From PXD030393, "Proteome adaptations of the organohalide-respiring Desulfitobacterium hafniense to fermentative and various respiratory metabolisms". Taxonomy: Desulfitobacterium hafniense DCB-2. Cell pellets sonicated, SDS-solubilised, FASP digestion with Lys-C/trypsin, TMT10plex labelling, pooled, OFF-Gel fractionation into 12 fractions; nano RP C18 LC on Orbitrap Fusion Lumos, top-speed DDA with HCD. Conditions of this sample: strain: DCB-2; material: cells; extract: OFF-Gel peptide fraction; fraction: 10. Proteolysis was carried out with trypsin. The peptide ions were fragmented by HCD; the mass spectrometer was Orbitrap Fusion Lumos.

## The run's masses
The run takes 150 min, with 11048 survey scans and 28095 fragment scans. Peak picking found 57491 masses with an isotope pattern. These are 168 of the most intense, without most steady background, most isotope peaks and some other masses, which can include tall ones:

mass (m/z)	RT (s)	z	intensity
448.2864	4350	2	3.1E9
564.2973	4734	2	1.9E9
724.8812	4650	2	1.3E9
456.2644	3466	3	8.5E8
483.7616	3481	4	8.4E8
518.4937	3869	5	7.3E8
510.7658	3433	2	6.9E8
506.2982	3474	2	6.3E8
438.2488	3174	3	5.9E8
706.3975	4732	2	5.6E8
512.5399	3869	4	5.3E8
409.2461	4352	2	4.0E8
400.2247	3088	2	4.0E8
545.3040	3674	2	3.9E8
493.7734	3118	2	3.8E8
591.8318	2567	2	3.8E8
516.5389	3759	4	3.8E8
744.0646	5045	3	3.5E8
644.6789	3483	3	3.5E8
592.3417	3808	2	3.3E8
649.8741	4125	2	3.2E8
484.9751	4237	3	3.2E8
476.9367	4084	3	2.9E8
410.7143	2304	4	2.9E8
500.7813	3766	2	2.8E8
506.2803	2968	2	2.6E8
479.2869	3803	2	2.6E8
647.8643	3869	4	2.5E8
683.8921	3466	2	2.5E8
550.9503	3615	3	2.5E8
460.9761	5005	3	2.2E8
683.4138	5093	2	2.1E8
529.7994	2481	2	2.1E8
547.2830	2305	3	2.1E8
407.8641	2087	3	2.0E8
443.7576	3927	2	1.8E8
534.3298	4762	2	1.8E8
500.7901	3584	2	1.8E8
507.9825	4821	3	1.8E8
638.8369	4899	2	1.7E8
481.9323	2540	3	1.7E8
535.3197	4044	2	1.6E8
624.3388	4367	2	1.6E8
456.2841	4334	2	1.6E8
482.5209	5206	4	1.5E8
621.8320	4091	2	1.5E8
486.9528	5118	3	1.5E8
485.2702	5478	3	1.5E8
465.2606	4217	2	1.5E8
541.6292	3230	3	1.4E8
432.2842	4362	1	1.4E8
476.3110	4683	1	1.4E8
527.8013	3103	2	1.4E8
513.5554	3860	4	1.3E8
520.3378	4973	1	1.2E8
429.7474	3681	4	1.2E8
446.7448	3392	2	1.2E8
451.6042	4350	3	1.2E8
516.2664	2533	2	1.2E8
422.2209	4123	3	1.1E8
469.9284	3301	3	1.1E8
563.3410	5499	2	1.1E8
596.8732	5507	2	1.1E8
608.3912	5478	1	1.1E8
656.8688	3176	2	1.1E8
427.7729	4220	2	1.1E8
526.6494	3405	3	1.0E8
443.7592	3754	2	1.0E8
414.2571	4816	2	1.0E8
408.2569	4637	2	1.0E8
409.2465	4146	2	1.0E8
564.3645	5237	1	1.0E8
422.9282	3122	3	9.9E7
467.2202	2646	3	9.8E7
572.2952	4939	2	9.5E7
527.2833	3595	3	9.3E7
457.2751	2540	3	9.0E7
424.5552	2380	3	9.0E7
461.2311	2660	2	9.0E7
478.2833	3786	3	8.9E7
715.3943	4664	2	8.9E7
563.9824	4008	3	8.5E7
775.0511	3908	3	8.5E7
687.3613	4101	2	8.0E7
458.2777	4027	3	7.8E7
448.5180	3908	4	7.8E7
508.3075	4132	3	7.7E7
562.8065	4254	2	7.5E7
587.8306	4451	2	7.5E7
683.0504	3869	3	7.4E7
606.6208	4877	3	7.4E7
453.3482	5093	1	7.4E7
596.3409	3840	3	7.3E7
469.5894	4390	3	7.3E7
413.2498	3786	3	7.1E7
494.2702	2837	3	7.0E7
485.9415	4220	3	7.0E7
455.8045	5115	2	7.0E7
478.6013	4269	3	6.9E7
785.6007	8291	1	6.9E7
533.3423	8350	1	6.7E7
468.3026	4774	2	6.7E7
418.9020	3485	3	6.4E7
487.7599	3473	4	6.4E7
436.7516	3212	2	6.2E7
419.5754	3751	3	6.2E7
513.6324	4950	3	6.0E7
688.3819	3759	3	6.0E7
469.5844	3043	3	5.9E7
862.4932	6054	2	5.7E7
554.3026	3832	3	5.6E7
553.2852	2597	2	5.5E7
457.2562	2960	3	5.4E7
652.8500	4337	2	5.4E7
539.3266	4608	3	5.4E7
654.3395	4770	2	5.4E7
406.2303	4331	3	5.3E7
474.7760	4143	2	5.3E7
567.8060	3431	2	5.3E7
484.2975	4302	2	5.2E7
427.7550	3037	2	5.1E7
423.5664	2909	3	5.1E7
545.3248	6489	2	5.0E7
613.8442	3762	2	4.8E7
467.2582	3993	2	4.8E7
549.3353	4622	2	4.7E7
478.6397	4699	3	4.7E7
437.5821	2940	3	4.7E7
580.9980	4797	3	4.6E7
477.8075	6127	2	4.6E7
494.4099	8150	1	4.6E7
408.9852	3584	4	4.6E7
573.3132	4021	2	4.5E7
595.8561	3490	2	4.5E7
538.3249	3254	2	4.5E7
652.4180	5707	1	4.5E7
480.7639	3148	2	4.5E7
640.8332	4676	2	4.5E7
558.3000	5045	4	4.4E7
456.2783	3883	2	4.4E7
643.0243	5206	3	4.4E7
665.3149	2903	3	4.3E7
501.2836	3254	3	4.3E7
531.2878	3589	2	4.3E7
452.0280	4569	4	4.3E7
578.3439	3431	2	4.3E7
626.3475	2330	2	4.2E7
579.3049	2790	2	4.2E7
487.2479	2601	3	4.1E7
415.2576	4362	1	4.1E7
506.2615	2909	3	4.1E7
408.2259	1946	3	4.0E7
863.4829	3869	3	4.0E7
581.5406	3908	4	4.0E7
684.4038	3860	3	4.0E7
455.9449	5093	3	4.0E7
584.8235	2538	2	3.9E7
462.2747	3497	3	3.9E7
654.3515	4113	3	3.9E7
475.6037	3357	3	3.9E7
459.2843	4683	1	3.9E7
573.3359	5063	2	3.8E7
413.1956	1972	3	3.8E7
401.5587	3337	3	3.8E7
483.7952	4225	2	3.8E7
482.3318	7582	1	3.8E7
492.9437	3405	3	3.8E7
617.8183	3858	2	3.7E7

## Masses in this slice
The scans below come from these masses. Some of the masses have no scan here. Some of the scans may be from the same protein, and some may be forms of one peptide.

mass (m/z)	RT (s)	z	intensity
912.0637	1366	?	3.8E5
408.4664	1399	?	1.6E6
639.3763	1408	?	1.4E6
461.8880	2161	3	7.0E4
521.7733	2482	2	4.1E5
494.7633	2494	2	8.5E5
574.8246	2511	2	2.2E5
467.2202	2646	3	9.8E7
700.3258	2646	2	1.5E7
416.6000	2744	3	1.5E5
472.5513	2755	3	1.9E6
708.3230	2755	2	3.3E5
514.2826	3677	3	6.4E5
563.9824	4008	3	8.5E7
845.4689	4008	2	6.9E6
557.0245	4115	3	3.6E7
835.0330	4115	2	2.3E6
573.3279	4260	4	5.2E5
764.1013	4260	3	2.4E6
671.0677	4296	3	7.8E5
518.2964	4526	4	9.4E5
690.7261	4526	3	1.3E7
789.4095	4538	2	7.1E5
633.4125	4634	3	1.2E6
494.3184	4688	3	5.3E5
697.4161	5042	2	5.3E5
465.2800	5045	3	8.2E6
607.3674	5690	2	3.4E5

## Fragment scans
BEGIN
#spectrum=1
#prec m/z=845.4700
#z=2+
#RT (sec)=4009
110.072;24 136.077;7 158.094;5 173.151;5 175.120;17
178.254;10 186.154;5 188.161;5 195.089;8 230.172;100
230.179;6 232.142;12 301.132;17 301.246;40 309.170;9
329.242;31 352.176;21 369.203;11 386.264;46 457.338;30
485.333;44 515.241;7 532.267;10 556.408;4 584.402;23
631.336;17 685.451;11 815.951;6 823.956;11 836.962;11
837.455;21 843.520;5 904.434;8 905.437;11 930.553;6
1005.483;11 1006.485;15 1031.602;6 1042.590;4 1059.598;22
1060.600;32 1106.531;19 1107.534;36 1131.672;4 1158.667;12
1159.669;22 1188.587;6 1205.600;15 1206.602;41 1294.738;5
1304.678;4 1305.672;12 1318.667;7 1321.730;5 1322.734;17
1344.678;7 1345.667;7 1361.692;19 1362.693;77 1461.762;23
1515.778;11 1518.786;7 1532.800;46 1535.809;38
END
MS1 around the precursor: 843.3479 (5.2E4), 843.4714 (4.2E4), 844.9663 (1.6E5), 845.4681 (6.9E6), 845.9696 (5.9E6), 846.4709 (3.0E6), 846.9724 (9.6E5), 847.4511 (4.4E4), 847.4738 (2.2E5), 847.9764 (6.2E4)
What each peak is:
| m/z | ion |
|---|---|
| 175.120 | y1+ +R |
| 232.142 | y2+ +G |
| 369.203 | y3+ +H |
| 532.267 | y4+ +Y |
| 631.336 | y5+ +V |
| 904.434 | y8+ +GSE |
| 1005.483 | y9+ +T |
| 1106.531 | y10+ +T |
| 1205.600 | y11+ +V |
| 1304.678 | y12+ +V |
| 1361.692 | y13+ +G |
| 329.242 | b1+ +[TMT6plex]-V |
| 386.264 | b2+ +G |
| 485.333 | b3+ +V |
| 584.402 | b4+ +V |
| 685.451 | b5+ +T |
| 843.520 | b7+ +TG |
| 930.553 | b8+ +S |
| 1059.598 | b9+ +E |
| 1158.667 | b10+ +V |
| 1321.730 | b11+ +Y |
| 158.094 | y1-NH3+ |
| 352.176 | y3-NH3+ |
| 515.241 | y4-NH3+ |
| 301.246 | a1+ |
| 457.338 | a3+ |
| 556.408 | a4+ |
| 1031.602 | a9+ |
| 195.089 | internal HG |
| 301.132 | internal YH |
| 110.072 | imm H |
| 136.077 | imm Y |
| 230.172 | intact tag |
Putative peptide: [TMT6plex]-VGVVTTGSEVYHGR
Reliability: 0.99

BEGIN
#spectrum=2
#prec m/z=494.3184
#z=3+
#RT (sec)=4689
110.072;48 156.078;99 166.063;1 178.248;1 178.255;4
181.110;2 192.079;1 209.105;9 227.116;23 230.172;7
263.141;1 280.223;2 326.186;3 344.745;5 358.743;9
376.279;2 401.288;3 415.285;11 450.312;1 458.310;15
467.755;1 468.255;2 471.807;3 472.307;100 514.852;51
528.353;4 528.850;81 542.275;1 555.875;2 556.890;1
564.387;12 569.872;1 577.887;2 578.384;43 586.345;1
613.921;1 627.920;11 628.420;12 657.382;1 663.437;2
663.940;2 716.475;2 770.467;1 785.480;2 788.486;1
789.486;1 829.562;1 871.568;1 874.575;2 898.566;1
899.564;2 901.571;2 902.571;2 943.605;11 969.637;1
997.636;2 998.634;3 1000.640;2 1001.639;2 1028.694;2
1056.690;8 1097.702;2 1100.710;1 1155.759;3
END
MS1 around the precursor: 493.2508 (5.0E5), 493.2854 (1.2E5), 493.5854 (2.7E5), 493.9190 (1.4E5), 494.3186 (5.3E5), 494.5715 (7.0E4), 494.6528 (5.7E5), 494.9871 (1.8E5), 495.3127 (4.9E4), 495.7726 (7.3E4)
What each peak is:
| m/z | ion |
|---|---|
| 156.078 | y1+ +H |
| 227.116 | y2+ +A |
| 326.186 | y3+ +V |
| 716.475 | b2+ +[TMT6plex]-K[TMT6plex]E |
| 358.743 | b2++ |
| 829.562 | b3+ +L |
| 415.285 | b3++ |
| 943.605 | b4+ +N |
| 472.307 | b4++ |
| 1056.690 | b5+ +L |
| 528.850 | b5++ |
| 1155.759 | b6+ +V |
| 578.384 | b6++ |
| 627.920 | b7++ +V |
| 663.437 | b8++ +A |
| 209.105 | y2-H2O+ |
| 569.872 | b6-NH3++ |
| 1028.694 | a5+ |
| 110.072 | imm H |
| 230.172 | intact tag |
| 628.420 | b7++ M+1 |
| 663.940 | b8++ M+1 |
Putative peptide: [TMT6plex]-K[TMT6plex]ELNLVVAH
Reliability: 0.99

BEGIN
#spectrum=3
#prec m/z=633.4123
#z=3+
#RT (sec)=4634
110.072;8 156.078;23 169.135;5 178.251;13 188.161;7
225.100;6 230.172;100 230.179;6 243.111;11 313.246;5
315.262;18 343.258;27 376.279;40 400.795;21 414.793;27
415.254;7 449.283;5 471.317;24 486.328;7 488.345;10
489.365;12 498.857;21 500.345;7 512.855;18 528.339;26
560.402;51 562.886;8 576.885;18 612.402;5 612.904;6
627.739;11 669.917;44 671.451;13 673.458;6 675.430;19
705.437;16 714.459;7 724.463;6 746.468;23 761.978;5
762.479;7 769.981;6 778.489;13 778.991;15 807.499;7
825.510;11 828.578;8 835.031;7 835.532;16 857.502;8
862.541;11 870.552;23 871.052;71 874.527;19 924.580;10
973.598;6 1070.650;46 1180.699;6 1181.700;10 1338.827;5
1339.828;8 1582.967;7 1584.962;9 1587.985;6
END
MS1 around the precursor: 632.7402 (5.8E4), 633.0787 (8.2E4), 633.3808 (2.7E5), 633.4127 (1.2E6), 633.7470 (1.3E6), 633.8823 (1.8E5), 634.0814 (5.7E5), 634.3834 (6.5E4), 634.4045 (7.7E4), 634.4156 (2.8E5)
What each peak is:
| m/z | ion |
|---|---|
| 376.279 | y1+ +K[TMT6plex] |
| 489.365 | y2+ +L |
| 560.402 | y3+ +A |
| 675.430 | y4+ +D |
| 746.468 | y5+ +A |
| 874.527 | y6+ +Q |
| 973.598 | y7+ +V |
| 1070.650 | y8+ +P |
| 714.459 | y9++ +K[TMT6plex] |
| 778.489 | y10++ +Q |
| 343.258 | b1+ +[TMT6plex]-I |
| 471.317 | b2+ +Q |
| 828.578 | b3+ +K[TMT6plex] |
| 414.793 | b3++ |
| 512.855 | b5++ +PV |
| 576.885 | b6++ +Q |
| 612.402 | b7++ +A |
| 1338.827 | b8+ +D |
| 669.917 | b8++ |
| 705.437 | b9++ +A |
| 761.978 | b10++ +L |
| 857.502 | y6-NH3+ |
| 769.981 | y10-NH3++ |
| 315.262 | a1+ |
| 627.739 | prec-NH3+++ |
| 486.328 | internal QK[TMT6plex] |
| 230.172 | intact tag |
| 612.904 | b7++ M+1 |
| 762.479 | b10++ M+1 |
| 778.991 | y10++ M+1 |
| 1339.828 | b8+ M+1 |
Putative peptide: [TMT6plex]-IQK[TMT6plex]PVQADALK[TMT6plex]
Reliability: 0.99

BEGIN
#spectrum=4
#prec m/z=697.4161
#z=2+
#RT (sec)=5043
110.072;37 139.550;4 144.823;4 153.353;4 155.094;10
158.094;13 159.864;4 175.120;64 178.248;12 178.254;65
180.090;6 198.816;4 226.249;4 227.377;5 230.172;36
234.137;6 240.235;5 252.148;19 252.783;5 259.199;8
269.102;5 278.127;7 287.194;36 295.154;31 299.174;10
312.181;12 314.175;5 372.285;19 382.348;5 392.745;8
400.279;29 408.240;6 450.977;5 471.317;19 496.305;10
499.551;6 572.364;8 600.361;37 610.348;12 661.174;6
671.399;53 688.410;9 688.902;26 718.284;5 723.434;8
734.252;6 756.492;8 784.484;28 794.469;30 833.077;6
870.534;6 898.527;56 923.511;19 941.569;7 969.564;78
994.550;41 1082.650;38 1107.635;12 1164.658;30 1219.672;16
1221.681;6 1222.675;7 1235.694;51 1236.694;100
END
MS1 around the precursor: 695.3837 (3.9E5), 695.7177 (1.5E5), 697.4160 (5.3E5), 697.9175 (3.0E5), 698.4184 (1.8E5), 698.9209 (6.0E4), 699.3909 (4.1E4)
What each peak is:
| m/z | ion |
|---|---|
| 175.120 | y1+ +R |
| 312.181 | y2+ +H |
| 496.305 | y4+ +AI |
| 610.348 | y5+ +N |
| 723.434 | y6+ +L |
| 794.469 | y7+ +A |
| 923.511 | y8+ +E |
| 994.550 | y9+ +A |
| 1107.635 | y10+ +I |
| 287.194 | b1+ +[TMT6plex]-G |
| 400.279 | b2+ +I |
| 471.317 | b3+ +A |
| 600.361 | b4+ +E |
| 671.399 | b5+ +A |
| 784.484 | b6+ +L |
| 898.527 | b7+ +N |
| 969.564 | b8+ +A |
| 1082.650 | b9+ +I |
| 158.094 | y1-NH3+ |
| 295.154 | y2-NH3+ |
| 408.240 | y3-NH3+ |
| 259.199 | a1+ |
| 372.285 | a2+ |
| 572.364 | a4+ |
| 756.492 | a6+ |
| 870.534 | a7+ |
| 941.569 | a8+ |
| 688.410 | prec-H2O++ |
| 688.902 | prec-NH3++ |
| 299.174 | internal ALN |
| 314.175 | internal IAE |
| 110.072 | imm H |
| 230.172 | intact tag |
Putative peptide: [TMT6plex]-GIAEALNAIHR
Reliability: 0.99

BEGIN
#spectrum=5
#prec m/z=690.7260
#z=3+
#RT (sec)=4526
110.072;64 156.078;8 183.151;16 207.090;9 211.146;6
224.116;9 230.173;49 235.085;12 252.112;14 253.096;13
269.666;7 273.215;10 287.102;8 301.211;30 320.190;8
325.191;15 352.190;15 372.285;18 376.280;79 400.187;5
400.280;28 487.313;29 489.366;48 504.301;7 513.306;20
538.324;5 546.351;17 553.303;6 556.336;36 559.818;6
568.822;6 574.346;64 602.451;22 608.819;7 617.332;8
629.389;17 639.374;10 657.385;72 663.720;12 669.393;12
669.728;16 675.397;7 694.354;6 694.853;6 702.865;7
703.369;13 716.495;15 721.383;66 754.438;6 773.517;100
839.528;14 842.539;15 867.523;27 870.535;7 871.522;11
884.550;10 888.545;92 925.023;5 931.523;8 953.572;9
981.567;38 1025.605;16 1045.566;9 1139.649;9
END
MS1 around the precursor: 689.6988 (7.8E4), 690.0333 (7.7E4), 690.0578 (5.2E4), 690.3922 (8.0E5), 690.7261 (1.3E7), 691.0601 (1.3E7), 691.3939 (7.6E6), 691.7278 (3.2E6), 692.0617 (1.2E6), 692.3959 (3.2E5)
What each peak is:
| m/z | ion |
|---|---|
| 376.280 | y1+ +K[TMT6plex] |
| 489.366 | y2+ +I |
| 602.451 | y3+ +L |
| 716.495 | y4+ +N |
| 773.517 | y5+ +G |
| 888.545 | y6+ +N[Deamidated] |
| 1025.605 | y7+ +H |
| 513.306 | y7++ |
| 1139.649 | y8+ +N |
| 675.397 | y10++ +PL |
| 301.211 | b1+ +[TMT6plex]-A |
| 400.280 | b2+ +V |
| 487.313 | b3+ +S |
| 574.346 | b4+ +S |
| 721.383 | b5+ +M[Oxidation] |
| 931.523 | b7+ +PL |
| 1045.566 | b8+ +N |
| 871.522 | y6-NH3+ |
| 556.336 | b4-H2O+ |
| 657.385 | b5-CH4SO+ |
| 703.369 | b5-H2O+ |
| 754.438 | b6-CH4SO+ |
| 867.523 | b7-CH4SO+ |
| 981.567 | b8-CH4SO+ |
| 273.215 | a1+ |
| 372.285 | a2+ |
| 546.351 | a4+ |
| 669.393 | prec-CH4SO+++ |
| 183.151 | internal PL-CO |
| 211.146 | internal PL |
| 224.116 | internal NH-CO |
| 252.112 | internal NH |
| 253.096 | internal HN[Deamidated] |
| 287.102 | internal N[Deamidated]GN |
| 325.191 | internal PLN |
| 400.187 | internal N[Deamidated]GNL |
| 110.072 | imm H |
| 230.173 | intact tag |
| 669.728 | prec-CH4SO+++ M+1 |
Putative peptide: [TMT6plex]-AVSSM[Oxidation]PLNHN[Deamidated]GNLIK[TMT6plex]
Reliability: 0.99

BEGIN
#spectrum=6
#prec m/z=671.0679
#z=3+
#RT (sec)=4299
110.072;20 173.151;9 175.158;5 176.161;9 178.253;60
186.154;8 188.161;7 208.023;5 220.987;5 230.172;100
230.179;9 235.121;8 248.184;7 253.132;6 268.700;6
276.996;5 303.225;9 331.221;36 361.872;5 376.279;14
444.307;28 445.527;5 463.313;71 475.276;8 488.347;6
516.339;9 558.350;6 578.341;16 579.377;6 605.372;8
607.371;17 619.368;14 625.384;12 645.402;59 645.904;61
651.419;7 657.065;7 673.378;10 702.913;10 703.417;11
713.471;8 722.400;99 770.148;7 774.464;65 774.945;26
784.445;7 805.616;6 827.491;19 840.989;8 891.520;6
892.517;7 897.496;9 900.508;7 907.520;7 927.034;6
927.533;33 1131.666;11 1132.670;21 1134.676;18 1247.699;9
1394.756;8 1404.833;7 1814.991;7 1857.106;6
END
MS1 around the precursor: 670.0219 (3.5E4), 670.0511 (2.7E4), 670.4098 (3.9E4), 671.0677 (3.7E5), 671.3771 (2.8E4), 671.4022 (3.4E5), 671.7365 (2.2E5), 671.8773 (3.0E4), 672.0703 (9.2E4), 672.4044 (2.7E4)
What each peak is:
| m/z | ion |
|---|---|
| 376.279 | y1+ +K[TMT6plex] |
| 463.313 | y2+ +S |
| 578.341 | y3+ +D |
| 774.464 | y5+ +PV |
| 645.402 | y8++ +GTK[TMT6plex] |
| 1404.833 | y9+ +D |
| 702.913 | y9++ |
| 784.445 | y10++ +Y |
| 840.989 | y11++ +L |
| 331.221 | b1+ +[TMT6plex]-T |
| 444.307 | b2+ +L |
| 607.371 | b3+ +Y |
| 722.400 | b4+ +D |
| 619.368 | b7++ +GTK[TMT6plex] |
| 774.945 | b10++ +PVD |
| 303.225 | a1+ |
| 579.377 | a3+ |
| 516.339 | internal GTK[TMT6plex] |
| 230.172 | intact tag |
| 645.904 | y8++ M+1 |
| 703.417 | y9++ M+1 |
Putative peptide: [TMT6plex]-TLYDGTK[TMT6plex]PVDSK[TMT6plex]
Reliability: 0.99

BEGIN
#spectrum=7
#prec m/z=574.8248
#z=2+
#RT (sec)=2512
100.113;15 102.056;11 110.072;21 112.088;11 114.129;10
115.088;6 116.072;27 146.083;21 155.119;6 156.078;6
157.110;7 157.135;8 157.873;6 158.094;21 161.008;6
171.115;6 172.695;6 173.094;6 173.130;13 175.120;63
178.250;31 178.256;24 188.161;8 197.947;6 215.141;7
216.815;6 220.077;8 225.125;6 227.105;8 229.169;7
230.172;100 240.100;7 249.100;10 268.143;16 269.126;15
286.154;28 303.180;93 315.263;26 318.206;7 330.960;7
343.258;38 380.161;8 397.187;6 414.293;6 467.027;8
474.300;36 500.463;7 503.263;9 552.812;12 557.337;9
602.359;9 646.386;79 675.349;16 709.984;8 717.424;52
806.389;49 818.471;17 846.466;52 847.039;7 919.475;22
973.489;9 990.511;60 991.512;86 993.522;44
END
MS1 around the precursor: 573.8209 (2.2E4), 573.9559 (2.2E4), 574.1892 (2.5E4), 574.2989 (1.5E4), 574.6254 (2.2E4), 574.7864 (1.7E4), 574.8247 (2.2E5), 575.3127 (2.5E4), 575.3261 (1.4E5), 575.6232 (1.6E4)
What each peak is:
| m/z | ion |
|---|---|
| 175.120 | y1+ +R |
| 303.180 | y2+ +Q |
| 503.263 | y4+ +AE |
| 675.349 | y6+ +TA |
| 806.389 | y7+ +M |
| 343.258 | b1+ +[TMT6plex]-L |
| 474.300 | b2+ +M |
| 646.386 | b4+ +TA |
| 717.424 | b5+ +A |
| 846.466 | b6+ +E |
| 157.110 | y1-H2O+ |
| 158.094 | y1-NH3+ |
| 286.154 | y2-NH3+ |
| 557.337 | b3-H2O+ |
| 315.263 | a1+ |
| 818.471 | a6+ |
| 173.094 | internal TA |
| 102.056 | imm E |
| 112.088 | imm R-NH3 |
| 230.172 | intact tag |
Putative peptide: [TMT6plex]-LMTAAEQR
Reliability: 0.98

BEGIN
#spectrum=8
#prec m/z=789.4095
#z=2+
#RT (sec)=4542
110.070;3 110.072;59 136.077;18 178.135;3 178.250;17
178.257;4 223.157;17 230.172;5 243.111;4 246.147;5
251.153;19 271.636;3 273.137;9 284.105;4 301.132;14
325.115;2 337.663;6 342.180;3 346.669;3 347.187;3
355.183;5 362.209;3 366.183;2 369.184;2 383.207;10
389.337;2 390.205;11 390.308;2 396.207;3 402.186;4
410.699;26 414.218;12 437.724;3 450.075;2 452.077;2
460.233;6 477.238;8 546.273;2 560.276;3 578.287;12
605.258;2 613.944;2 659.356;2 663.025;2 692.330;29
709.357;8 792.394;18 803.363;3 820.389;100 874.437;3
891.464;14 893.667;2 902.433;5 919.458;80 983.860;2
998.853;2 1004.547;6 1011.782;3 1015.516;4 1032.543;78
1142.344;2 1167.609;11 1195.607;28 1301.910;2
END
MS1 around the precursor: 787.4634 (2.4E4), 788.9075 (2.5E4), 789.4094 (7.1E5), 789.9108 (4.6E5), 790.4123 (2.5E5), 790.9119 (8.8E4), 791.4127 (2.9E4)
What each peak is:
| m/z | ion |
|---|---|
| 246.147 | y2+ +LN |
| 383.207 | y3+ +H |
| 546.273 | y4+ +Y |
| 659.356 | y5+ +L |
| 390.205 | b1+ +[TMT6plex]-C[Carbamidomethyl] |
| 477.238 | b2+ +S |
| 578.287 | b3+ +T |
| 692.330 | b4+ +N |
| 820.389 | b5+ +Q |
| 919.458 | b6+ +V |
| 1032.543 | b7+ +L |
| 1195.607 | b8+ +Y |
| 366.183 | y3-NH3+ |
| 560.276 | b3-H2O+ |
| 803.363 | b5-NH3+ |
| 902.433 | b6-NH3+ |
| 1015.516 | b7-NH3+ |
| 362.209 | a1+ |
| 792.394 | a5+ |
| 891.464 | a6+ |
| 1004.547 | a7+ |
| 1167.609 | a8+ |
| 223.157 | internal HL-CO |
| 243.111 | internal NQ |
| 251.153 | internal HL |
| 273.137 | internal YH-CO |
| 301.132 | internal YH |
| 342.180 | internal NQV |
| 414.218 | internal LYH |
| 110.072 | imm H |
| 136.077 | imm Y |
| 230.172 | intact tag |
Putative peptide: [TMT6plex]-C[Carbamidomethyl]STNQVLYHLN
Reliability: 0.99

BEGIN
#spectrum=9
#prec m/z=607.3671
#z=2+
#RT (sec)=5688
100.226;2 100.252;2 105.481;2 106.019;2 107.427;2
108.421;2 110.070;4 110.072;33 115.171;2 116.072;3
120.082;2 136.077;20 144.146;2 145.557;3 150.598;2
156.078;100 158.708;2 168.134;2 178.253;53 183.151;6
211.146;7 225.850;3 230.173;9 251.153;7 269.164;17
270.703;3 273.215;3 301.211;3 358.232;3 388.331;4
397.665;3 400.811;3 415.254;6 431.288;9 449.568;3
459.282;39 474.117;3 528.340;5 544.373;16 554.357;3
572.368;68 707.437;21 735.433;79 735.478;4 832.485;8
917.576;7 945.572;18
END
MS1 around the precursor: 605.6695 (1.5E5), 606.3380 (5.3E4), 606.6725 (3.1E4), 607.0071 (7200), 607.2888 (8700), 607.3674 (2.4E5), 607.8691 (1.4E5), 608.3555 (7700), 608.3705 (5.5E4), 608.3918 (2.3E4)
What each peak is:
| m/z | ion |
|---|---|
| 156.078 | y1+ +H |
| 269.164 | y2+ +L |
| 301.211 | b1+ +[TMT6plex]-A |
| 358.232 | b2+ +G |
| 459.282 | b3+ +T |
| 572.368 | b4+ +L |
| 735.433 | b5+ +Y |
| 832.485 | b6+ +P |
| 945.572 | b7+ +L |
| 251.153 | y2-H2O+ |
| 554.357 | b4-H2O+ |
| 273.215 | a1+ |
| 431.288 | a3+ |
| 544.373 | a4+ |
| 707.437 | a5+ |
| 917.576 | a7+ |
| 183.151 | internal PL-CO |
| 211.146 | internal PL |
| 110.072 | imm H |
| 136.077 | imm Y |
| 230.173 | intact tag |
Putative peptide: [TMT6plex]-AGTLYPLLH
Reliability: 0.99

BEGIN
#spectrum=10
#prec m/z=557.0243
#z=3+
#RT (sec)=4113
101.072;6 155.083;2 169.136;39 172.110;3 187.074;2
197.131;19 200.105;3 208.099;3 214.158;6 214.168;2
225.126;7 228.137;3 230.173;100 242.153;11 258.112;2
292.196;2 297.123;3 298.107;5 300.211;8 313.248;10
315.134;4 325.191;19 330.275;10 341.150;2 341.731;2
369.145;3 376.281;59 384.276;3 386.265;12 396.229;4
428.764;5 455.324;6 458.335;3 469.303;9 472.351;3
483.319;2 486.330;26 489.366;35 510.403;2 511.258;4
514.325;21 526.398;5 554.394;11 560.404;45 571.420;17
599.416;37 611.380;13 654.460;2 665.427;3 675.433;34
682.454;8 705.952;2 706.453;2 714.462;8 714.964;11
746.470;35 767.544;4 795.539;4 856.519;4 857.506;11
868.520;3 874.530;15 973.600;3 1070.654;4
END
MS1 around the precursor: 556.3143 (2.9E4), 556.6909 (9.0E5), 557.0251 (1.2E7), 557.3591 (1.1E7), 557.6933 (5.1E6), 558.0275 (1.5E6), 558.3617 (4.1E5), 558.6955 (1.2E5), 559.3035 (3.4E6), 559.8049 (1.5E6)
Compared with scan 3, the neutral mass is about 229.16 Da lighter. Recurring here: that scan's y2+, y3+, y4+, y5+, y6+, y7+, y8+ and y9++. Moved by the same mass, divided by the ion's charge: scan 3's b2+ to 242.153, b3+ to 599.416, b3++ to 300.211.
What each peak is:
| m/z | ion |
|---|---|
| 376.281 | y1+ +K[TMT6plex] |
| 489.366 | y2+ +L |
| 560.404 | y3+ +A |
| 675.433 | y4+ +D |
| 746.470 | y5+ +A |
| 874.530 | y6+ +Q |
| 973.600 | y7+ +V |
| 1070.654 | y8+ +P |
| 714.462 | y9++ +K[TMT6plex] |
| 242.153 | b2+ +IQ |
| 599.416 | b3+ +K[TMT6plex] |
| 300.211 | b3++ |
| 795.539 | b5+ +PV |
| 856.519 | y6-H2O+ |
| 857.506 | y6-NH3+ |
| 428.764 | y6-H2O++ |
| 705.952 | y9-NH3++ |
| 225.126 | b2-NH3+ |
| 214.158 | a2+ |
| 571.420 | a3+ |
| 767.544 | a5+ |
| 169.136 | internal PV-CO |
| 172.110 | internal QA-CO |
| 187.074 | internal AD |
| 197.131 | internal PV |
| 200.105 | internal QA |
| 228.137 | internal VQ |
| 258.112 | internal ADA |
| 315.134 | internal QAD |
| 325.191 | internal PVQ |
| 396.229 | internal PVQA |
| 455.324 | internal K[TMT6plex]P |
| 458.335 | internal QK[TMT6plex]-CO |
| 486.330 | internal QK[TMT6plex] |
| 511.258 | internal PVQAD |
| 554.394 | internal K[TMT6plex]PV |
| 682.454 | internal QK[TMT6plex]PV |
| 101.072 | imm Q |
| 230.173 | intact tag |
| 706.453 | y9-NH3++ M+1 |
| 714.964 | y9++ M+1 |
Putative peptide: IQK[TMT6plex]PVQADALK[TMT6plex]
Reliability: 0.99

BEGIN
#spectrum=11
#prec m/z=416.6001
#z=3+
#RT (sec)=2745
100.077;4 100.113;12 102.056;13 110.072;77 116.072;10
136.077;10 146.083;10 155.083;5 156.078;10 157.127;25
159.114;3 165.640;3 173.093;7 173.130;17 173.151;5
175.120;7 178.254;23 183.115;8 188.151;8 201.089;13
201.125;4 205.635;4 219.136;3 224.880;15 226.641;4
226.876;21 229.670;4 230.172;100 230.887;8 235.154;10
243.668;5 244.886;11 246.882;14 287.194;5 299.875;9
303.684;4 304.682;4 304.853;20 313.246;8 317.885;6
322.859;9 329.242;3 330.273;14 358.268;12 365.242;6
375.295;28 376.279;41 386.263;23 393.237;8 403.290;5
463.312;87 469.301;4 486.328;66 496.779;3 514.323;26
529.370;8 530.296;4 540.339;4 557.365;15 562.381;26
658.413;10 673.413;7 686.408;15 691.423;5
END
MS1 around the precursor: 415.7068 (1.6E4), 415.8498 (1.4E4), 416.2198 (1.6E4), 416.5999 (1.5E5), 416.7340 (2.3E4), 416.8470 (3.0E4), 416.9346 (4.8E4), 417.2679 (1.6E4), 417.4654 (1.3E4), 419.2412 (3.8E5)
What each peak is:
| m/z | ion |
|---|---|
| 376.279 | y1+ +K[TMT6plex] |
| 463.312 | y2+ +S |
| 562.381 | y3+ +V |
| 691.423 | y4+ +E |
| 486.328 | b2+ +K[TMT6plex]Q |
| 243.668 | b2++ |
| 557.365 | b3+ +A |
| 686.408 | b4+ +E |
| 358.268 | y1-H2O+ |
| 673.413 | y4-H2O+ |
| 469.301 | b2-NH3+ |
| 235.154 | b2-NH3++ |
| 540.339 | b3-NH3+ |
| 330.273 | a1+ |
| 529.370 | a3+ |
| 658.413 | a4+ |
| 102.056 | imm E |
| 230.172 | intact tag |
Putative peptide: K[TMT6plex]QAEVSK[TMT6plex]
Reliability: 0.50
Runners-up: [TMT6plex]-KQAEVSK[TMT6plex] 0.25; another sequence or form 0.25

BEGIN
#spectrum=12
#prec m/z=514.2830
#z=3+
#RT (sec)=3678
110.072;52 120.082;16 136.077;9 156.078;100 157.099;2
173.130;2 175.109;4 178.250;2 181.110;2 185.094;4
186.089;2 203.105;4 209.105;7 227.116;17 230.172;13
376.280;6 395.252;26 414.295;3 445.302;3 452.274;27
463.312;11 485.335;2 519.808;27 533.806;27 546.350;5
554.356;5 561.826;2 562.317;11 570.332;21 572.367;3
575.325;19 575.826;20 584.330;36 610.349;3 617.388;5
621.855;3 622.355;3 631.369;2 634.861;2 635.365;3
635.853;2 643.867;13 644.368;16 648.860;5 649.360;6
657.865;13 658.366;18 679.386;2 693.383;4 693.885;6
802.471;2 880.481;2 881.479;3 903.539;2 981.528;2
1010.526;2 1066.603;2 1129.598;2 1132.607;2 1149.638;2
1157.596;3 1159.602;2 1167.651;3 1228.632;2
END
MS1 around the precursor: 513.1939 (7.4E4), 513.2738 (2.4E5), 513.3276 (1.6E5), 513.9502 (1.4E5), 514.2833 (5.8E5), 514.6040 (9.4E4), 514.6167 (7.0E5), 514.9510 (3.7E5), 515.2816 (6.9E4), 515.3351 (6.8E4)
What each peak is:
| m/z | ion |
|---|---|
| 156.078 | y1+ +H |
| 227.116 | y2+ +A |
| 395.252 | b3++ +[TMT6plex]-SK[TMT6plex]D |
| 903.539 | b4+ +N |
| 452.274 | b4++ |
| 1066.603 | b5+ +Y |
| 533.806 | b5++ |
| 1167.651 | b6+ +T |
| 584.330 | b6++ |
| 657.865 | b7++ +F |
| 693.383 | b8++ +A |
| 209.105 | y2-H2O+ |
| 1149.638 | b6-H2O+ |
| 575.325 | b6-H2O++ |
| 648.860 | b7-H2O++ |
| 110.072 | imm H |
| 120.082 | imm F |
| 136.077 | imm Y |
| 230.172 | intact tag |
| 575.826 | b6-H2O++ M+1 |
| 649.360 | b7-H2O++ M+1 |
| 658.366 | b7++ M+1 |
| 693.885 | b8++ M+1 |
Putative peptide: [TMT6plex]-SK[TMT6plex]DNYTFAH
Reliability: 0.98

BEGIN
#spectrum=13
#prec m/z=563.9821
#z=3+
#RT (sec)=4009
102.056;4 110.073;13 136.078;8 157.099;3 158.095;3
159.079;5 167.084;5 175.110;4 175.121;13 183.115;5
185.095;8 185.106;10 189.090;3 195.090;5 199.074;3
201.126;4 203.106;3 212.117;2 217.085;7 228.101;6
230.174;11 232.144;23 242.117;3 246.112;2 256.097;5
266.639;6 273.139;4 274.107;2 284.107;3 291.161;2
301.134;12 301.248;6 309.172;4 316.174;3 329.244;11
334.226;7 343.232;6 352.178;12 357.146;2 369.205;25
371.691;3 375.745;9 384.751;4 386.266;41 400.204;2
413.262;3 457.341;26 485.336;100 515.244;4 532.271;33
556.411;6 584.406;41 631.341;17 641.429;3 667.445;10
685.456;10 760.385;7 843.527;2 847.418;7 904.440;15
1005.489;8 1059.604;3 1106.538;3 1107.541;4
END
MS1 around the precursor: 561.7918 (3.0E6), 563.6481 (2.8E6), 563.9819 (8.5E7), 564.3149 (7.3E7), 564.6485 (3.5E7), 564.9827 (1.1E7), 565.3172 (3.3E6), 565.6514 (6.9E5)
The same neutral mass as scan 1, in a different charge state and at about the same time. Recurring here: that scan's y1+, y2+, y3+, y4+, y5+, y8+, y9+ and y10+.
What each peak is:
| m/z | ion |
|---|---|
| 175.121 | y1+ +R |
| 232.144 | y2+ +G |
| 369.205 | y3+ +H |
| 185.106 | y3++ |
| 532.271 | y4+ +Y |
| 266.639 | y4++ |
| 631.341 | y5+ +V |
| 316.174 | y5++ |
| 760.385 | y6+ +E |
| 847.418 | y7+ +S |
| 904.440 | y8+ +G |
| 1005.489 | y9+ +T |
| 1106.538 | y10+ +T |
| 329.244 | b1+ +[TMT6plex]-V |
| 386.266 | b2+ +G |
| 485.336 | b3+ +V |
| 584.406 | b4+ +V |
| 685.456 | b5+ +T |
| 843.527 | b7+ +TG |
| 1059.604 | b9+ +SE |
| 158.095 | y1-NH3+ |
| 352.178 | y3-NH3+ |
| 515.244 | y4-NH3+ |
| 371.691 | y6-H2O++ |
| 667.445 | b5-H2O+ |
| 301.248 | a1+ |
| 457.341 | a3+ |
| 556.411 | a4+ |
| 157.099 | internal GV |
| 159.079 | internal TG |
| 175.110 | internal TT-CO |
| 183.115 | internal VT-H2O |
| 185.095 | internal TT-H2O |
| 189.090 | internal SE-CO |
| 195.090 | internal HG |
| 199.074 | internal SE-H2O |
| 201.126 | internal VT |
| 203.106 | internal TT |
| 217.085 | internal SE |
| 228.101 | internal TGS-H2O |
| 246.112 | internal TGS |
| 256.097 | internal GSE-H2O |
| 273.139 | internal YH-CO |
| 274.107 | internal GSE |
| 301.134 | internal YH |
| 400.204 | internal VYH |
| 102.056 | imm E |
| 110.073 | imm H |
| 136.078 | imm Y |
| 230.174 | intact tag |
| 1107.541 | y10+ M+1 |
Putative peptide: [TMT6plex]-VGVVTTGSEVYHGR
Reliability: 0.99

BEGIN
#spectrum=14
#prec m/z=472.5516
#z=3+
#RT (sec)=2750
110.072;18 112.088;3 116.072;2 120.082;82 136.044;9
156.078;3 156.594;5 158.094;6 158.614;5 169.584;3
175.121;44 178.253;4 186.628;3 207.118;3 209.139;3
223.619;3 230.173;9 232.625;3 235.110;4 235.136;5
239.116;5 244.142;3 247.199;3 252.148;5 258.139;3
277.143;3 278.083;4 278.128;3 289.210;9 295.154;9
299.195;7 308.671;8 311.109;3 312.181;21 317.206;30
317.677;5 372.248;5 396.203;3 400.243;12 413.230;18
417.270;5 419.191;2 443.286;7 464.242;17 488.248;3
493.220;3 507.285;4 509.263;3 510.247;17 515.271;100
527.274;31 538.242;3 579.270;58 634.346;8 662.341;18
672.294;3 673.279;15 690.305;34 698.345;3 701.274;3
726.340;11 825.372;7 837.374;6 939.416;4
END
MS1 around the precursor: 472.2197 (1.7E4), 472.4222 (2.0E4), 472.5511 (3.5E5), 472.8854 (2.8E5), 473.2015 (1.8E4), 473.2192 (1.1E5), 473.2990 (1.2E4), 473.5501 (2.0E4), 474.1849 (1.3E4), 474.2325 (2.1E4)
What each peak is:
| m/z | ion |
|---|---|
| 175.121 | y1+ +R |
| 312.181 | y2+ +H |
| 156.594 | y2++ |
| 413.230 | y3+ +T |
| 207.118 | y3++ |
| 527.274 | y4+ +N |
| 690.305 | y5+ +M[Dioxidation] |
| 837.374 | y6+ +F |
| 419.191 | y6++ |
| 317.206 | b1+ +[TMT6plex]-S |
| 464.242 | b2+ +M[Oxidation] |
| 579.270 | b3+ +D |
| 726.340 | b4+ +F |
| 158.094 | y1-NH3+ |
| 295.154 | y2-NH3+ |
| 396.203 | y3-NH3+ |
| 509.263 | y4-H2O+ |
| 510.247 | y4-NH3+ |
| 672.294 | y5-H2O+ |
| 673.279 | y5-NH3+ |
| 400.243 | b2-CH4SO+ |
| 515.271 | b3-CH4SO+ |
| 662.341 | b4-CH4SO+ |
| 825.372 | b5-CH4SO+ |
| 939.416 | b6-CH4SO+ |
| 289.210 | a1+ |
| 698.345 | a4+ |
| 239.116 | internal TH |
| 278.083 | internal M[Dioxidation]N |
| 311.109 | internal FM[Dioxidation] |
| 110.072 | imm H |
| 112.088 | imm R-NH3 |
| 120.082 | imm F |
| 230.173 | intact tag |
Putative peptide: [TMT6plex]-SM[Oxidation]DFM[Dioxidation]NTHR
Reliability: 0.90

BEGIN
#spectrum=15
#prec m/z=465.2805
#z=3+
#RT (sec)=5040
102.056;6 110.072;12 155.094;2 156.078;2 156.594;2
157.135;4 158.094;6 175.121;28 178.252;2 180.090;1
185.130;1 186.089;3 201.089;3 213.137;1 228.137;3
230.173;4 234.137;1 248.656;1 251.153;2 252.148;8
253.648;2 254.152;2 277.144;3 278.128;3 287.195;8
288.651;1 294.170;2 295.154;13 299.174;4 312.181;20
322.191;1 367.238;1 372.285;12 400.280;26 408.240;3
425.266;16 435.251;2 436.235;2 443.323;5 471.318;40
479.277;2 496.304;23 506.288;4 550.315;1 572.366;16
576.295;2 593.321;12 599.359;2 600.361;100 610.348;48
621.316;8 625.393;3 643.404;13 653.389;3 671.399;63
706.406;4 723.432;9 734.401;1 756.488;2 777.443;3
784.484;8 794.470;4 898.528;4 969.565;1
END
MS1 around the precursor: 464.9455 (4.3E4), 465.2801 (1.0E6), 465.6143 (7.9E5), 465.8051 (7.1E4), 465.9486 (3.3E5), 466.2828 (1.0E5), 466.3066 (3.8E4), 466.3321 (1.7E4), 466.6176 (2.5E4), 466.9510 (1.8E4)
Same neutral mass as scan 4, at another charge and at about the same time. Shared peaks include that scan's b7+, b8+, y1+, y2+, y4+, y5+, y6+ and y7+.
What each peak is:
| m/z | ion |
|---|---|
| 175.121 | y1+ +R |
| 312.181 | y2+ +H |
| 156.594 | y2++ |
| 425.266 | y3+ +I |
| 213.137 | y3++ |
| 496.304 | y4+ +A |
| 248.656 | y4++ |
| 610.348 | y5+ +N |
| 723.432 | y6+ +L |
| 794.470 | y7+ +A |
| 287.195 | b1+ +[TMT6plex]-G |
| 400.280 | b2+ +I |
| 471.318 | b3+ +A |
| 600.361 | b4+ +E |
| 671.399 | b5+ +A |
| 784.484 | b6+ +L |
| 898.528 | b7+ +N |
| 969.565 | b8+ +A |
| 158.094 | y1-NH3+ |
| 294.170 | y2-H2O+ |
| 295.154 | y2-NH3+ |
| 408.240 | y3-NH3+ |
| 479.277 | y4-NH3+ |
| 593.321 | y5-NH3+ |
| 706.406 | y6-NH3+ |
| 777.443 | y7-NH3+ |
| 653.389 | b5-H2O+ |
| 372.285 | a2+ |
| 443.323 | a3+ |
| 572.366 | a4+ |
| 643.404 | a5+ |
| 756.488 | a6+ |
| 157.135 | internal IA-CO |
| 185.130 | internal IA |
| 186.089 | internal NA |
| 201.089 | internal AE |
| 228.137 | internal LN |
| 251.153 | internal IH |
| 299.174 | internal ALN |
| 322.191 | internal AIH |
| 436.235 | internal NAIH |
| 102.056 | imm E |
| 110.072 | imm H |
| 230.173 | intact tag |
Putative peptide: [TMT6plex]-GIAEALNAIHR
Reliability: 0.99

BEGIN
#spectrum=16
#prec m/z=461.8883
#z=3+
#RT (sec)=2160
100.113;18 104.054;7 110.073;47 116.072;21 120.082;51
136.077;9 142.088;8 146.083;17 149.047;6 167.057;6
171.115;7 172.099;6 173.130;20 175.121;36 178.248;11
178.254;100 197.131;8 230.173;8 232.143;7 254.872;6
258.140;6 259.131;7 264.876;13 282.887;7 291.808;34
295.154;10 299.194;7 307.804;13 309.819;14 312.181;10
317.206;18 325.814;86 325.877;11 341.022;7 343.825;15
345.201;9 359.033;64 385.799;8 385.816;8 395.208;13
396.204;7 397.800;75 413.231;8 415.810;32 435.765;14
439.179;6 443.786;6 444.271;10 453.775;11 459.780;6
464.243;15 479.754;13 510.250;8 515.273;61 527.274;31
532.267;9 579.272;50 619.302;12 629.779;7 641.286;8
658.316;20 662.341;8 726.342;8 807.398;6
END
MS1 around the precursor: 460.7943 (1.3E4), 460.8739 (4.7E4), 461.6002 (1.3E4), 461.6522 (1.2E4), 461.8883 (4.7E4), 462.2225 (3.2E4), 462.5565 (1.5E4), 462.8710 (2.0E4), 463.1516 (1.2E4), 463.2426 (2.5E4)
Against scan 14, the neutral mass is about 31.99 Da lighter. Recurring here: that scan's b1+, b2+, b3+, b4+, y1+, y2+, y3+ and y4+. Moved by the same mass: scan 14's y5+ to 658.316.
What each peak is:
| m/z | ion |
|---|---|
| 175.121 | y1+ +R |
| 312.181 | y2+ +H |
| 413.231 | y3+ +T |
| 527.274 | y4+ +N |
| 658.316 | y5+ +M |
| 317.206 | b1+ +[TMT6plex]-S |
| 464.243 | b2+ +M[Oxidation] |
| 579.272 | b3+ +D |
| 726.342 | b4+ +F |
| 295.154 | y2-NH3+ |
| 396.204 | y3-NH3+ |
| 510.250 | y4-NH3+ |
| 641.286 | y5-NH3+ |
| 515.273 | b3-CH4SO+ |
| 662.341 | b4-CH4SO+ |
| 104.054 | imm M |
| 110.073 | imm H |
| 120.082 | imm F |
| 230.173 | intact tag |
Putative peptide: [TMT6plex]-SM[Oxidation]DFMNTHR
Reliability: 0.99

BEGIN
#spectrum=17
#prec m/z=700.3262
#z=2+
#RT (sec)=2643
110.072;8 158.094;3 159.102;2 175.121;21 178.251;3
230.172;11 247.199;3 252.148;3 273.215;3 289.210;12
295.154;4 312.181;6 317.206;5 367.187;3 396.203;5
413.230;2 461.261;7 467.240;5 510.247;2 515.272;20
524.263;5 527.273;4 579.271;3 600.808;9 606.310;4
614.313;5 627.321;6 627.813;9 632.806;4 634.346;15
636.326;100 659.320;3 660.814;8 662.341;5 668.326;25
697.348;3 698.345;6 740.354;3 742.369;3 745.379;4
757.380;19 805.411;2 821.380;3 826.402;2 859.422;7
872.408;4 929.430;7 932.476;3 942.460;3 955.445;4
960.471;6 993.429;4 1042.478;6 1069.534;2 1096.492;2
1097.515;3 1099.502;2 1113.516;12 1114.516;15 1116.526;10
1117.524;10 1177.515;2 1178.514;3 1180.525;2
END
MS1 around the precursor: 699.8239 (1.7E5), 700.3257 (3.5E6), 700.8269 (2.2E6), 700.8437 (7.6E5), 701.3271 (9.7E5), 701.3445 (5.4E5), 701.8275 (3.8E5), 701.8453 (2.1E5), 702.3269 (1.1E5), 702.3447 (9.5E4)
Against scan 16, this peptide measures about 15.99 Da heavier. The peaks in common include that scan's b1+, b3+, y1+, y2+, y3+ and y4+.
What each peak is:
| m/z | ion |
|---|---|
| 175.121 | y1+ +R |
| 312.181 | y2+ +H |
| 413.230 | y3+ +T |
| 527.273 | y4+ +N |
| 821.380 | y6+ +FM[Oxidation] |
| 317.206 | b1+ +[TMT6plex]-S |
| 579.271 | b3+ +M[Oxidation]D |
| 158.094 | y1-NH3+ |
| 295.154 | y2-NH3+ |
| 396.203 | y3-NH3+ |
| 510.247 | y4-NH3+ |
| 757.380 | y6-CH4SO+ |
| 872.408 | y7-CH4SO+ |
| 515.272 | b3-CH4SO+ |
| 662.341 | b4-CH4SO+ |
| 289.210 | a1+ |
| 668.326 | prec-CH4SO++ |
| 110.072 | imm H |
| 230.172 | intact tag |
Putative peptide: [TMT6plex]-SM[Oxidation]DFM[Oxidation]NTHR
Reliability: 0.99

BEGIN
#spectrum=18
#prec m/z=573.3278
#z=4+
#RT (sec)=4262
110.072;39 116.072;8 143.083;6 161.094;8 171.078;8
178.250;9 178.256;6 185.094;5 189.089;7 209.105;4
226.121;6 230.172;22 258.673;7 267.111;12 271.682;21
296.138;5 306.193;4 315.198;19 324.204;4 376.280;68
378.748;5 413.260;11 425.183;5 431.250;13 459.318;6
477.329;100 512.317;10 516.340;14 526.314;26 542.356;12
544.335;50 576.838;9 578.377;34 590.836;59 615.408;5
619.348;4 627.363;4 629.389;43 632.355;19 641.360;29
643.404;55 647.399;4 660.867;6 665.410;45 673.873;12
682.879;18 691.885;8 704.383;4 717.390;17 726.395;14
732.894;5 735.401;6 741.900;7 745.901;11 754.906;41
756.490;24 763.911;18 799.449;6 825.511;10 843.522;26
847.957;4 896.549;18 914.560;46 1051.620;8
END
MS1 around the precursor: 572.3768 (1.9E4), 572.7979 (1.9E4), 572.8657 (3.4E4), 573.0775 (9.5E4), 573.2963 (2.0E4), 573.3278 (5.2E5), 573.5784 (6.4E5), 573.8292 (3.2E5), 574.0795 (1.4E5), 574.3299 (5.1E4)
What each peak is:
| m/z | ion |
|---|---|
| 376.280 | y1+ +K[TMT6plex] |
| 477.329 | y2+ +T |
| 578.377 | y3+ +T |
| 665.410 | y4+ +S |
| 431.250 | b3+ +[TMT6plex]-SGG |
| 544.335 | b4+ +I |
| 643.404 | b5+ +V |
| 756.490 | b6+ +I |
| 843.522 | b7+ +S |
| 914.560 | b8+ +A |
| 1051.620 | b9+ +H |
| 526.314 | b9++ |
| 590.836 | b10++ +E |
| 641.360 | b11++ +T |
| 691.885 | b12++ +T |
| 735.401 | b13++ +S |
| 763.911 | b14++ +G |
| 459.318 | y2-H2O+ |
| 647.399 | y4-H2O+ |
| 324.204 | y4-H2O++ |
| 825.511 | b7-H2O+ |
| 896.549 | b8-H2O+ |
| 632.355 | b11-H2O++ |
| 682.879 | b12-H2O++ |
| 726.395 | b13-H2O++ |
| 754.906 | b14-H2O++ |
| 847.957 | b16-H2O++ |
| 516.340 | a4+ |
| 615.408 | a5+ |
| 161.094 | internal TS-CO |
| 171.078 | internal TS-H2O |
| 189.089 | internal TS |
| 209.105 | internal AH |
| 267.111 | internal HE |
| 296.138 | internal SAH |
| 425.183 | internal SAHE |
| 110.072 | imm H |
| 230.172 | intact tag |
Putative peptide: [TMT6plex]-SGGIVISAHETTSGVSTTK[TMT6plex]
Reliability: 0.99

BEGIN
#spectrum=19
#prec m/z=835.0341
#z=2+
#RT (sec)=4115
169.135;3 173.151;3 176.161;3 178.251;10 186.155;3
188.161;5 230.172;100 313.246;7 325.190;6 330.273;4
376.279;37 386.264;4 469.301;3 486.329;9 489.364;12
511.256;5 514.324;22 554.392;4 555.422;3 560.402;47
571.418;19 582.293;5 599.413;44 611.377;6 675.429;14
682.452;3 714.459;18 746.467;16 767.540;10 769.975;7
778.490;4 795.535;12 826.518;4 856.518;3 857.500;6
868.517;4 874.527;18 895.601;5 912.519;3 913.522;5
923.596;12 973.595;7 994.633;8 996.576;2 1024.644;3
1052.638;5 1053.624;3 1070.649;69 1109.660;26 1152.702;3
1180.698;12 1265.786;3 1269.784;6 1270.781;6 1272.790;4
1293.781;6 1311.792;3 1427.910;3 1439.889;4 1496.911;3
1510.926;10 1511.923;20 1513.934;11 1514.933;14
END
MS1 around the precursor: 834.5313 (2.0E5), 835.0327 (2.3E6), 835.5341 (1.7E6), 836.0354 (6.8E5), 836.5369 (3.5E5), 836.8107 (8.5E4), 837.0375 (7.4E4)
The same neutral mass as scan 10, in a different charge state and at about the same time. Recurring here: that scan's y2+, y3+, y4+, y5+, y6+, y7+, y8+ and y9++.
What each peak is:
| m/z | ion |
|---|---|
| 376.279 | y1+ +K[TMT6plex] |
| 489.364 | y2+ +L |
| 560.402 | y3+ +A |
| 675.429 | y4+ +D |
| 746.467 | y5+ +A |
| 874.527 | y6+ +Q |
| 973.595 | y7+ +V |
| 1070.649 | y8+ +P |
| 1427.910 | y9+ +K[TMT6plex] |
| 714.459 | y9++ |
| 778.490 | y10++ +Q |
| 599.413 | b3+ +IQK[TMT6plex] |
| 795.535 | b5+ +PV |
| 923.596 | b6+ +Q |
| 994.633 | b7+ +A |
| 1109.660 | b8+ +D |
| 1180.698 | b9+ +A |
| 1293.781 | b10+ +L |
| 856.518 | y6-H2O+ |
| 857.500 | y6-NH3+ |
| 1052.638 | y8-H2O+ |
| 1053.624 | y8-NH3+ |
| 769.975 | y10-NH3++ |
| 571.418 | a3+ |
| 767.540 | a5+ |
| 895.601 | a6+ |
| 1152.702 | a9+ |
| 1265.786 | a10+ |
| 826.518 | prec-NH3++ |
| 325.190 | internal PVQ |
| 486.329 | internal QK[TMT6plex] |
| 511.256 | internal PVQAD |
| 554.392 | internal K[TMT6plex]PV |
| 582.293 | internal PVQADA |
| 682.452 | internal QK[TMT6plex]PV |
| 230.172 | intact tag |
Putative peptide: IQK[TMT6plex]PVQADALK[TMT6plex]
Reliability: 0.99

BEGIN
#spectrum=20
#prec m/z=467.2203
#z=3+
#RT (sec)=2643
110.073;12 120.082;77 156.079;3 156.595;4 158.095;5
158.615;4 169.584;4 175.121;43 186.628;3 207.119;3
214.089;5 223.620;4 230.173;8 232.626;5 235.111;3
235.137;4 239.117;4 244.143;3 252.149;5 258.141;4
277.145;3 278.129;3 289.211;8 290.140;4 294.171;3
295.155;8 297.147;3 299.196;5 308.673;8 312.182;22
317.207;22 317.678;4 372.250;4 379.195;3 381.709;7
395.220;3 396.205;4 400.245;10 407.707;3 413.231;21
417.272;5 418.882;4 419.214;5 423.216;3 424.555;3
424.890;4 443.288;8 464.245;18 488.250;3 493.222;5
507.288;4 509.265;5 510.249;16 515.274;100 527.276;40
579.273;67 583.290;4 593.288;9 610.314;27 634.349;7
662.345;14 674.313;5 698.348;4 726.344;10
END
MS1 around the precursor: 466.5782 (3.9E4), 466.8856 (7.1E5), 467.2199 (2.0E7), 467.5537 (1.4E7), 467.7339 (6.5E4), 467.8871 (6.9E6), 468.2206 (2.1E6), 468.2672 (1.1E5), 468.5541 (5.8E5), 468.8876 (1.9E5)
Same neutral mass as scan 17, in a different charge state and at about the same time. Shared peaks include scan 17's b1+, b3+, y1+, y2+, y3+ and y4+.
What each peak is:
| m/z | ion |
|---|---|
| 175.121 | y1+ +R |
| 312.182 | y2+ +H |
| 156.595 | y2++ |
| 413.231 | y3+ +T |
| 207.119 | y3++ |
| 527.276 | y4+ +N |
| 674.313 | y5+ +M[Oxidation] |
| 317.207 | b1+ +[TMT6plex]-S |
| 464.245 | b2+ +M[Oxidation] |
| 579.273 | b3+ +D |
| 726.344 | b4+ +F |
| 158.095 | y1-NH3+ |
| 294.171 | y2-H2O+ |
| 295.155 | y2-NH3+ |
| 395.220 | y3-H2O+ |
| 396.205 | y3-NH3+ |
| 509.265 | y4-H2O+ |
| 510.249 | y4-NH3+ |
| 610.314 | y5-CH4SO+ |
| 400.245 | b2-CH4SO+ |
| 515.274 | b3-CH4SO+ |
| 662.345 | b4-CH4SO+ |
| 289.211 | a1+ |
| 698.348 | a4+ |
| 239.117 | internal TH |
| 110.073 | imm H |
| 120.082 | imm F |
| 230.173 | intact tag |
Putative peptide: [TMT6plex]-SM[Oxidation]DFM[Oxidation]NTHR
Reliability: 0.99

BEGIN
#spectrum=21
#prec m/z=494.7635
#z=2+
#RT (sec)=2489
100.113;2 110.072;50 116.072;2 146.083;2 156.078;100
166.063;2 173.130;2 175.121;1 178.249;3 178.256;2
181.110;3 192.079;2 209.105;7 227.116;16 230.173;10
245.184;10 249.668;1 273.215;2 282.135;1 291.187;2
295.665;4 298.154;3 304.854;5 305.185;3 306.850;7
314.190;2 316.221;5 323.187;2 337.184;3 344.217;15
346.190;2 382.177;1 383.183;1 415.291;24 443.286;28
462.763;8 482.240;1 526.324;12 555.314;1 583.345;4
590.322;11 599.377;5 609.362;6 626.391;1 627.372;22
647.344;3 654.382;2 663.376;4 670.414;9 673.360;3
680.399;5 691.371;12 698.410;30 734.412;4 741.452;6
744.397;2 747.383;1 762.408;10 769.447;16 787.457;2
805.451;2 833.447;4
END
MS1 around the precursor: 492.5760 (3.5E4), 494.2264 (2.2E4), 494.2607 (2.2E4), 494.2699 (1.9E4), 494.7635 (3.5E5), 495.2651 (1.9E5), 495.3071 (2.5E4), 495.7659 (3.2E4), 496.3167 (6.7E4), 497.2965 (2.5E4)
What each peak is:
| m/z | ion |
|---|---|
| 156.078 | y1+ +H |
| 227.116 | y2+ +A |
| 298.154 | y3+ +A |
| 344.217 | b1+ +[TMT6plex]-N |
| 443.286 | b2+ +V |
| 590.322 | b3+ +M[Oxidation] |
| 691.371 | b4+ +T |
| 762.408 | b5+ +A |
| 833.447 | b6+ +A |
| 209.105 | y2-H2O+ |
| 482.240 | y5-CH4SO+ |
| 526.324 | b3-CH4SO+ |
| 627.372 | b4-CH4SO+ |
| 673.360 | b4-H2O+ |
| 698.410 | b5-CH4SO+ |
| 744.397 | b5-H2O+ |
| 769.447 | b6-CH4SO+ |
| 316.221 | a1+ |
| 415.291 | a2+ |
| 663.376 | a4+ |
| 734.412 | a5+ |
| 805.451 | a6+ |
| 462.763 | prec-CH4SO++ |
| 110.072 | imm H |
| 230.173 | intact tag |
Putative peptide: [TMT6plex]-NVM[Oxidation]TAAH
Reliability: 0.99

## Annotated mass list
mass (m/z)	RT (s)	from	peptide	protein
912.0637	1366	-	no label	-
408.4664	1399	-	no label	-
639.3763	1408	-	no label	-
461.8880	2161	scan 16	[TMT6plex]-SM[Oxidation]DFMNTHR	Peptidase M29 aminopeptidase II (B8FYK2)
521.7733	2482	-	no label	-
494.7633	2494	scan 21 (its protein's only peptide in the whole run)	[TMT6plex]-NVM[Oxidation]TAAH	Penicillin-binding protein 1A (B8G0N4) (rests on one peptide)
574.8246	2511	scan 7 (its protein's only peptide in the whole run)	[TMT6plex]-LMTAAEQR	tig (rests on one peptide)
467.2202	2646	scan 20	[TMT6plex]-SM[Oxidation]DFM[Oxidation]NTHR	Peptidase M29 aminopeptidase II (B8FYK2)
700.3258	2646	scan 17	[TMT6plex]-SM[Oxidation]DFM[Oxidation]NTHR	Peptidase M29 aminopeptidase II (B8FYK2)
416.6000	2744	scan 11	K[TMT6plex]QAEVSK[TMT6plex] (uncertain)	Putative cell wall binding repeat 2-containing protein (B8FWI6), if the peptide is right
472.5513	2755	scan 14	[TMT6plex]-SM[Oxidation]DFM[Dioxidation]NTHR	Peptidase M29 aminopeptidase II (B8FYK2)
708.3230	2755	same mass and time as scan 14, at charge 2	[TMT6plex]-SM[Oxidation]DFM[Dioxidation]NTHR	Peptidase M29 aminopeptidase II (B8FYK2)
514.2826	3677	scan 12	[TMT6plex]-SK[TMT6plex]DNYTFAH	Metal dependent phosphohydrolase (B8G020)
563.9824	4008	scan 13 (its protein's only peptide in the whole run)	[TMT6plex]-VGVVTTGSEVYHGR	Molybdopterin molybdenumtransferase (B8FWH4) (rests on one peptide)
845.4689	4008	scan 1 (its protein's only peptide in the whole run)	[TMT6plex]-VGVVTTGSEVYHGR	Molybdopterin molybdenumtransferase (B8FWH4) (rests on one peptide)
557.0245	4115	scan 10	IQK[TMT6plex]PVQADALK[TMT6plex]	Putative cell wall binding repeat 2-containing protein (B8FWI6)
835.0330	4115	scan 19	IQK[TMT6plex]PVQADALK[TMT6plex]	Putative cell wall binding repeat 2-containing protein (B8FWI6)
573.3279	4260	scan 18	[TMT6plex]-SGGIVISAHETTSGVSTTK[TMT6plex]	Putative cell wall binding repeat 2-containing protein (B8FWI6)
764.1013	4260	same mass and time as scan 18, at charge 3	[TMT6plex]-SGGIVISAHETTSGVSTTK[TMT6plex]	Putative cell wall binding repeat 2-containing protein (B8FWI6)
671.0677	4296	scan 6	[TMT6plex]-TLYDGTK[TMT6plex]PVDSK[TMT6plex]	Putative cell wall binding repeat 2-containing protein (B8FWI6)
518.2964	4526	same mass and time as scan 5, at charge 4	[TMT6plex]-AVSSM[Oxidation]PLNHN[Deamidated]GNLIK[TMT6plex]	Peptidase M29 aminopeptidase II (B8FYK2)
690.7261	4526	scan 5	[TMT6plex]-AVSSM[Oxidation]PLNHN[Deamidated]GNLIK[TMT6plex]	Peptidase M29 aminopeptidase II (B8FYK2)
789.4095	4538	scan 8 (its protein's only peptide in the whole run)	[TMT6plex]-C[Carbamidomethyl]STNQVLYHLN	Aldo/keto reductase (B8FYJ3) (rests on one peptide)
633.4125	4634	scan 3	[TMT6plex]-IQK[TMT6plex]PVQADALK[TMT6plex]	Putative cell wall binding repeat 2-containing protein (B8FWI6)
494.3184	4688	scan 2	[TMT6plex]-K[TMT6plex]ELNLVVAH	Metal dependent phosphohydrolase (B8G020)
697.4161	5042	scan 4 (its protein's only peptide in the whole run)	[TMT6plex]-GIAEALNAIHR	flgK (rests on one peptide)
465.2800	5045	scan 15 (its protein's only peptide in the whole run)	[TMT6plex]-GIAEALNAIHR	flgK (rests on one peptide)
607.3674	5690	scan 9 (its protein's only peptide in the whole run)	[TMT6plex]-AGTLYPLLH	Transcriptional regulator, PadR-like family (B8FYD5) (rests on one peptide)

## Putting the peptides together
- Scans 2 and 12: 2 peptides of Metal dependent phosphohydrolase (Dhaf_3058, B8G020). These scans cover residues 122-130 and 203-211 of its 352 residues.
- Scans 3, 6, 10, 18 and 19: 3 peptides of Putative cell wall binding repeat 2-containing protein (Dhaf_4483, B8FWI6). These scans cover residues 475-493, 722-732 and 861-872 of its 1135 residues. Scan 11 may belong here too.
- Scans 5, 14, 16, 17 and 20: 2 peptides of Peptidase M29 aminopeptidase II (Dhaf_2902, B8FYK2). These scans cover residues 196-204 and 263-277 of its 409 residues.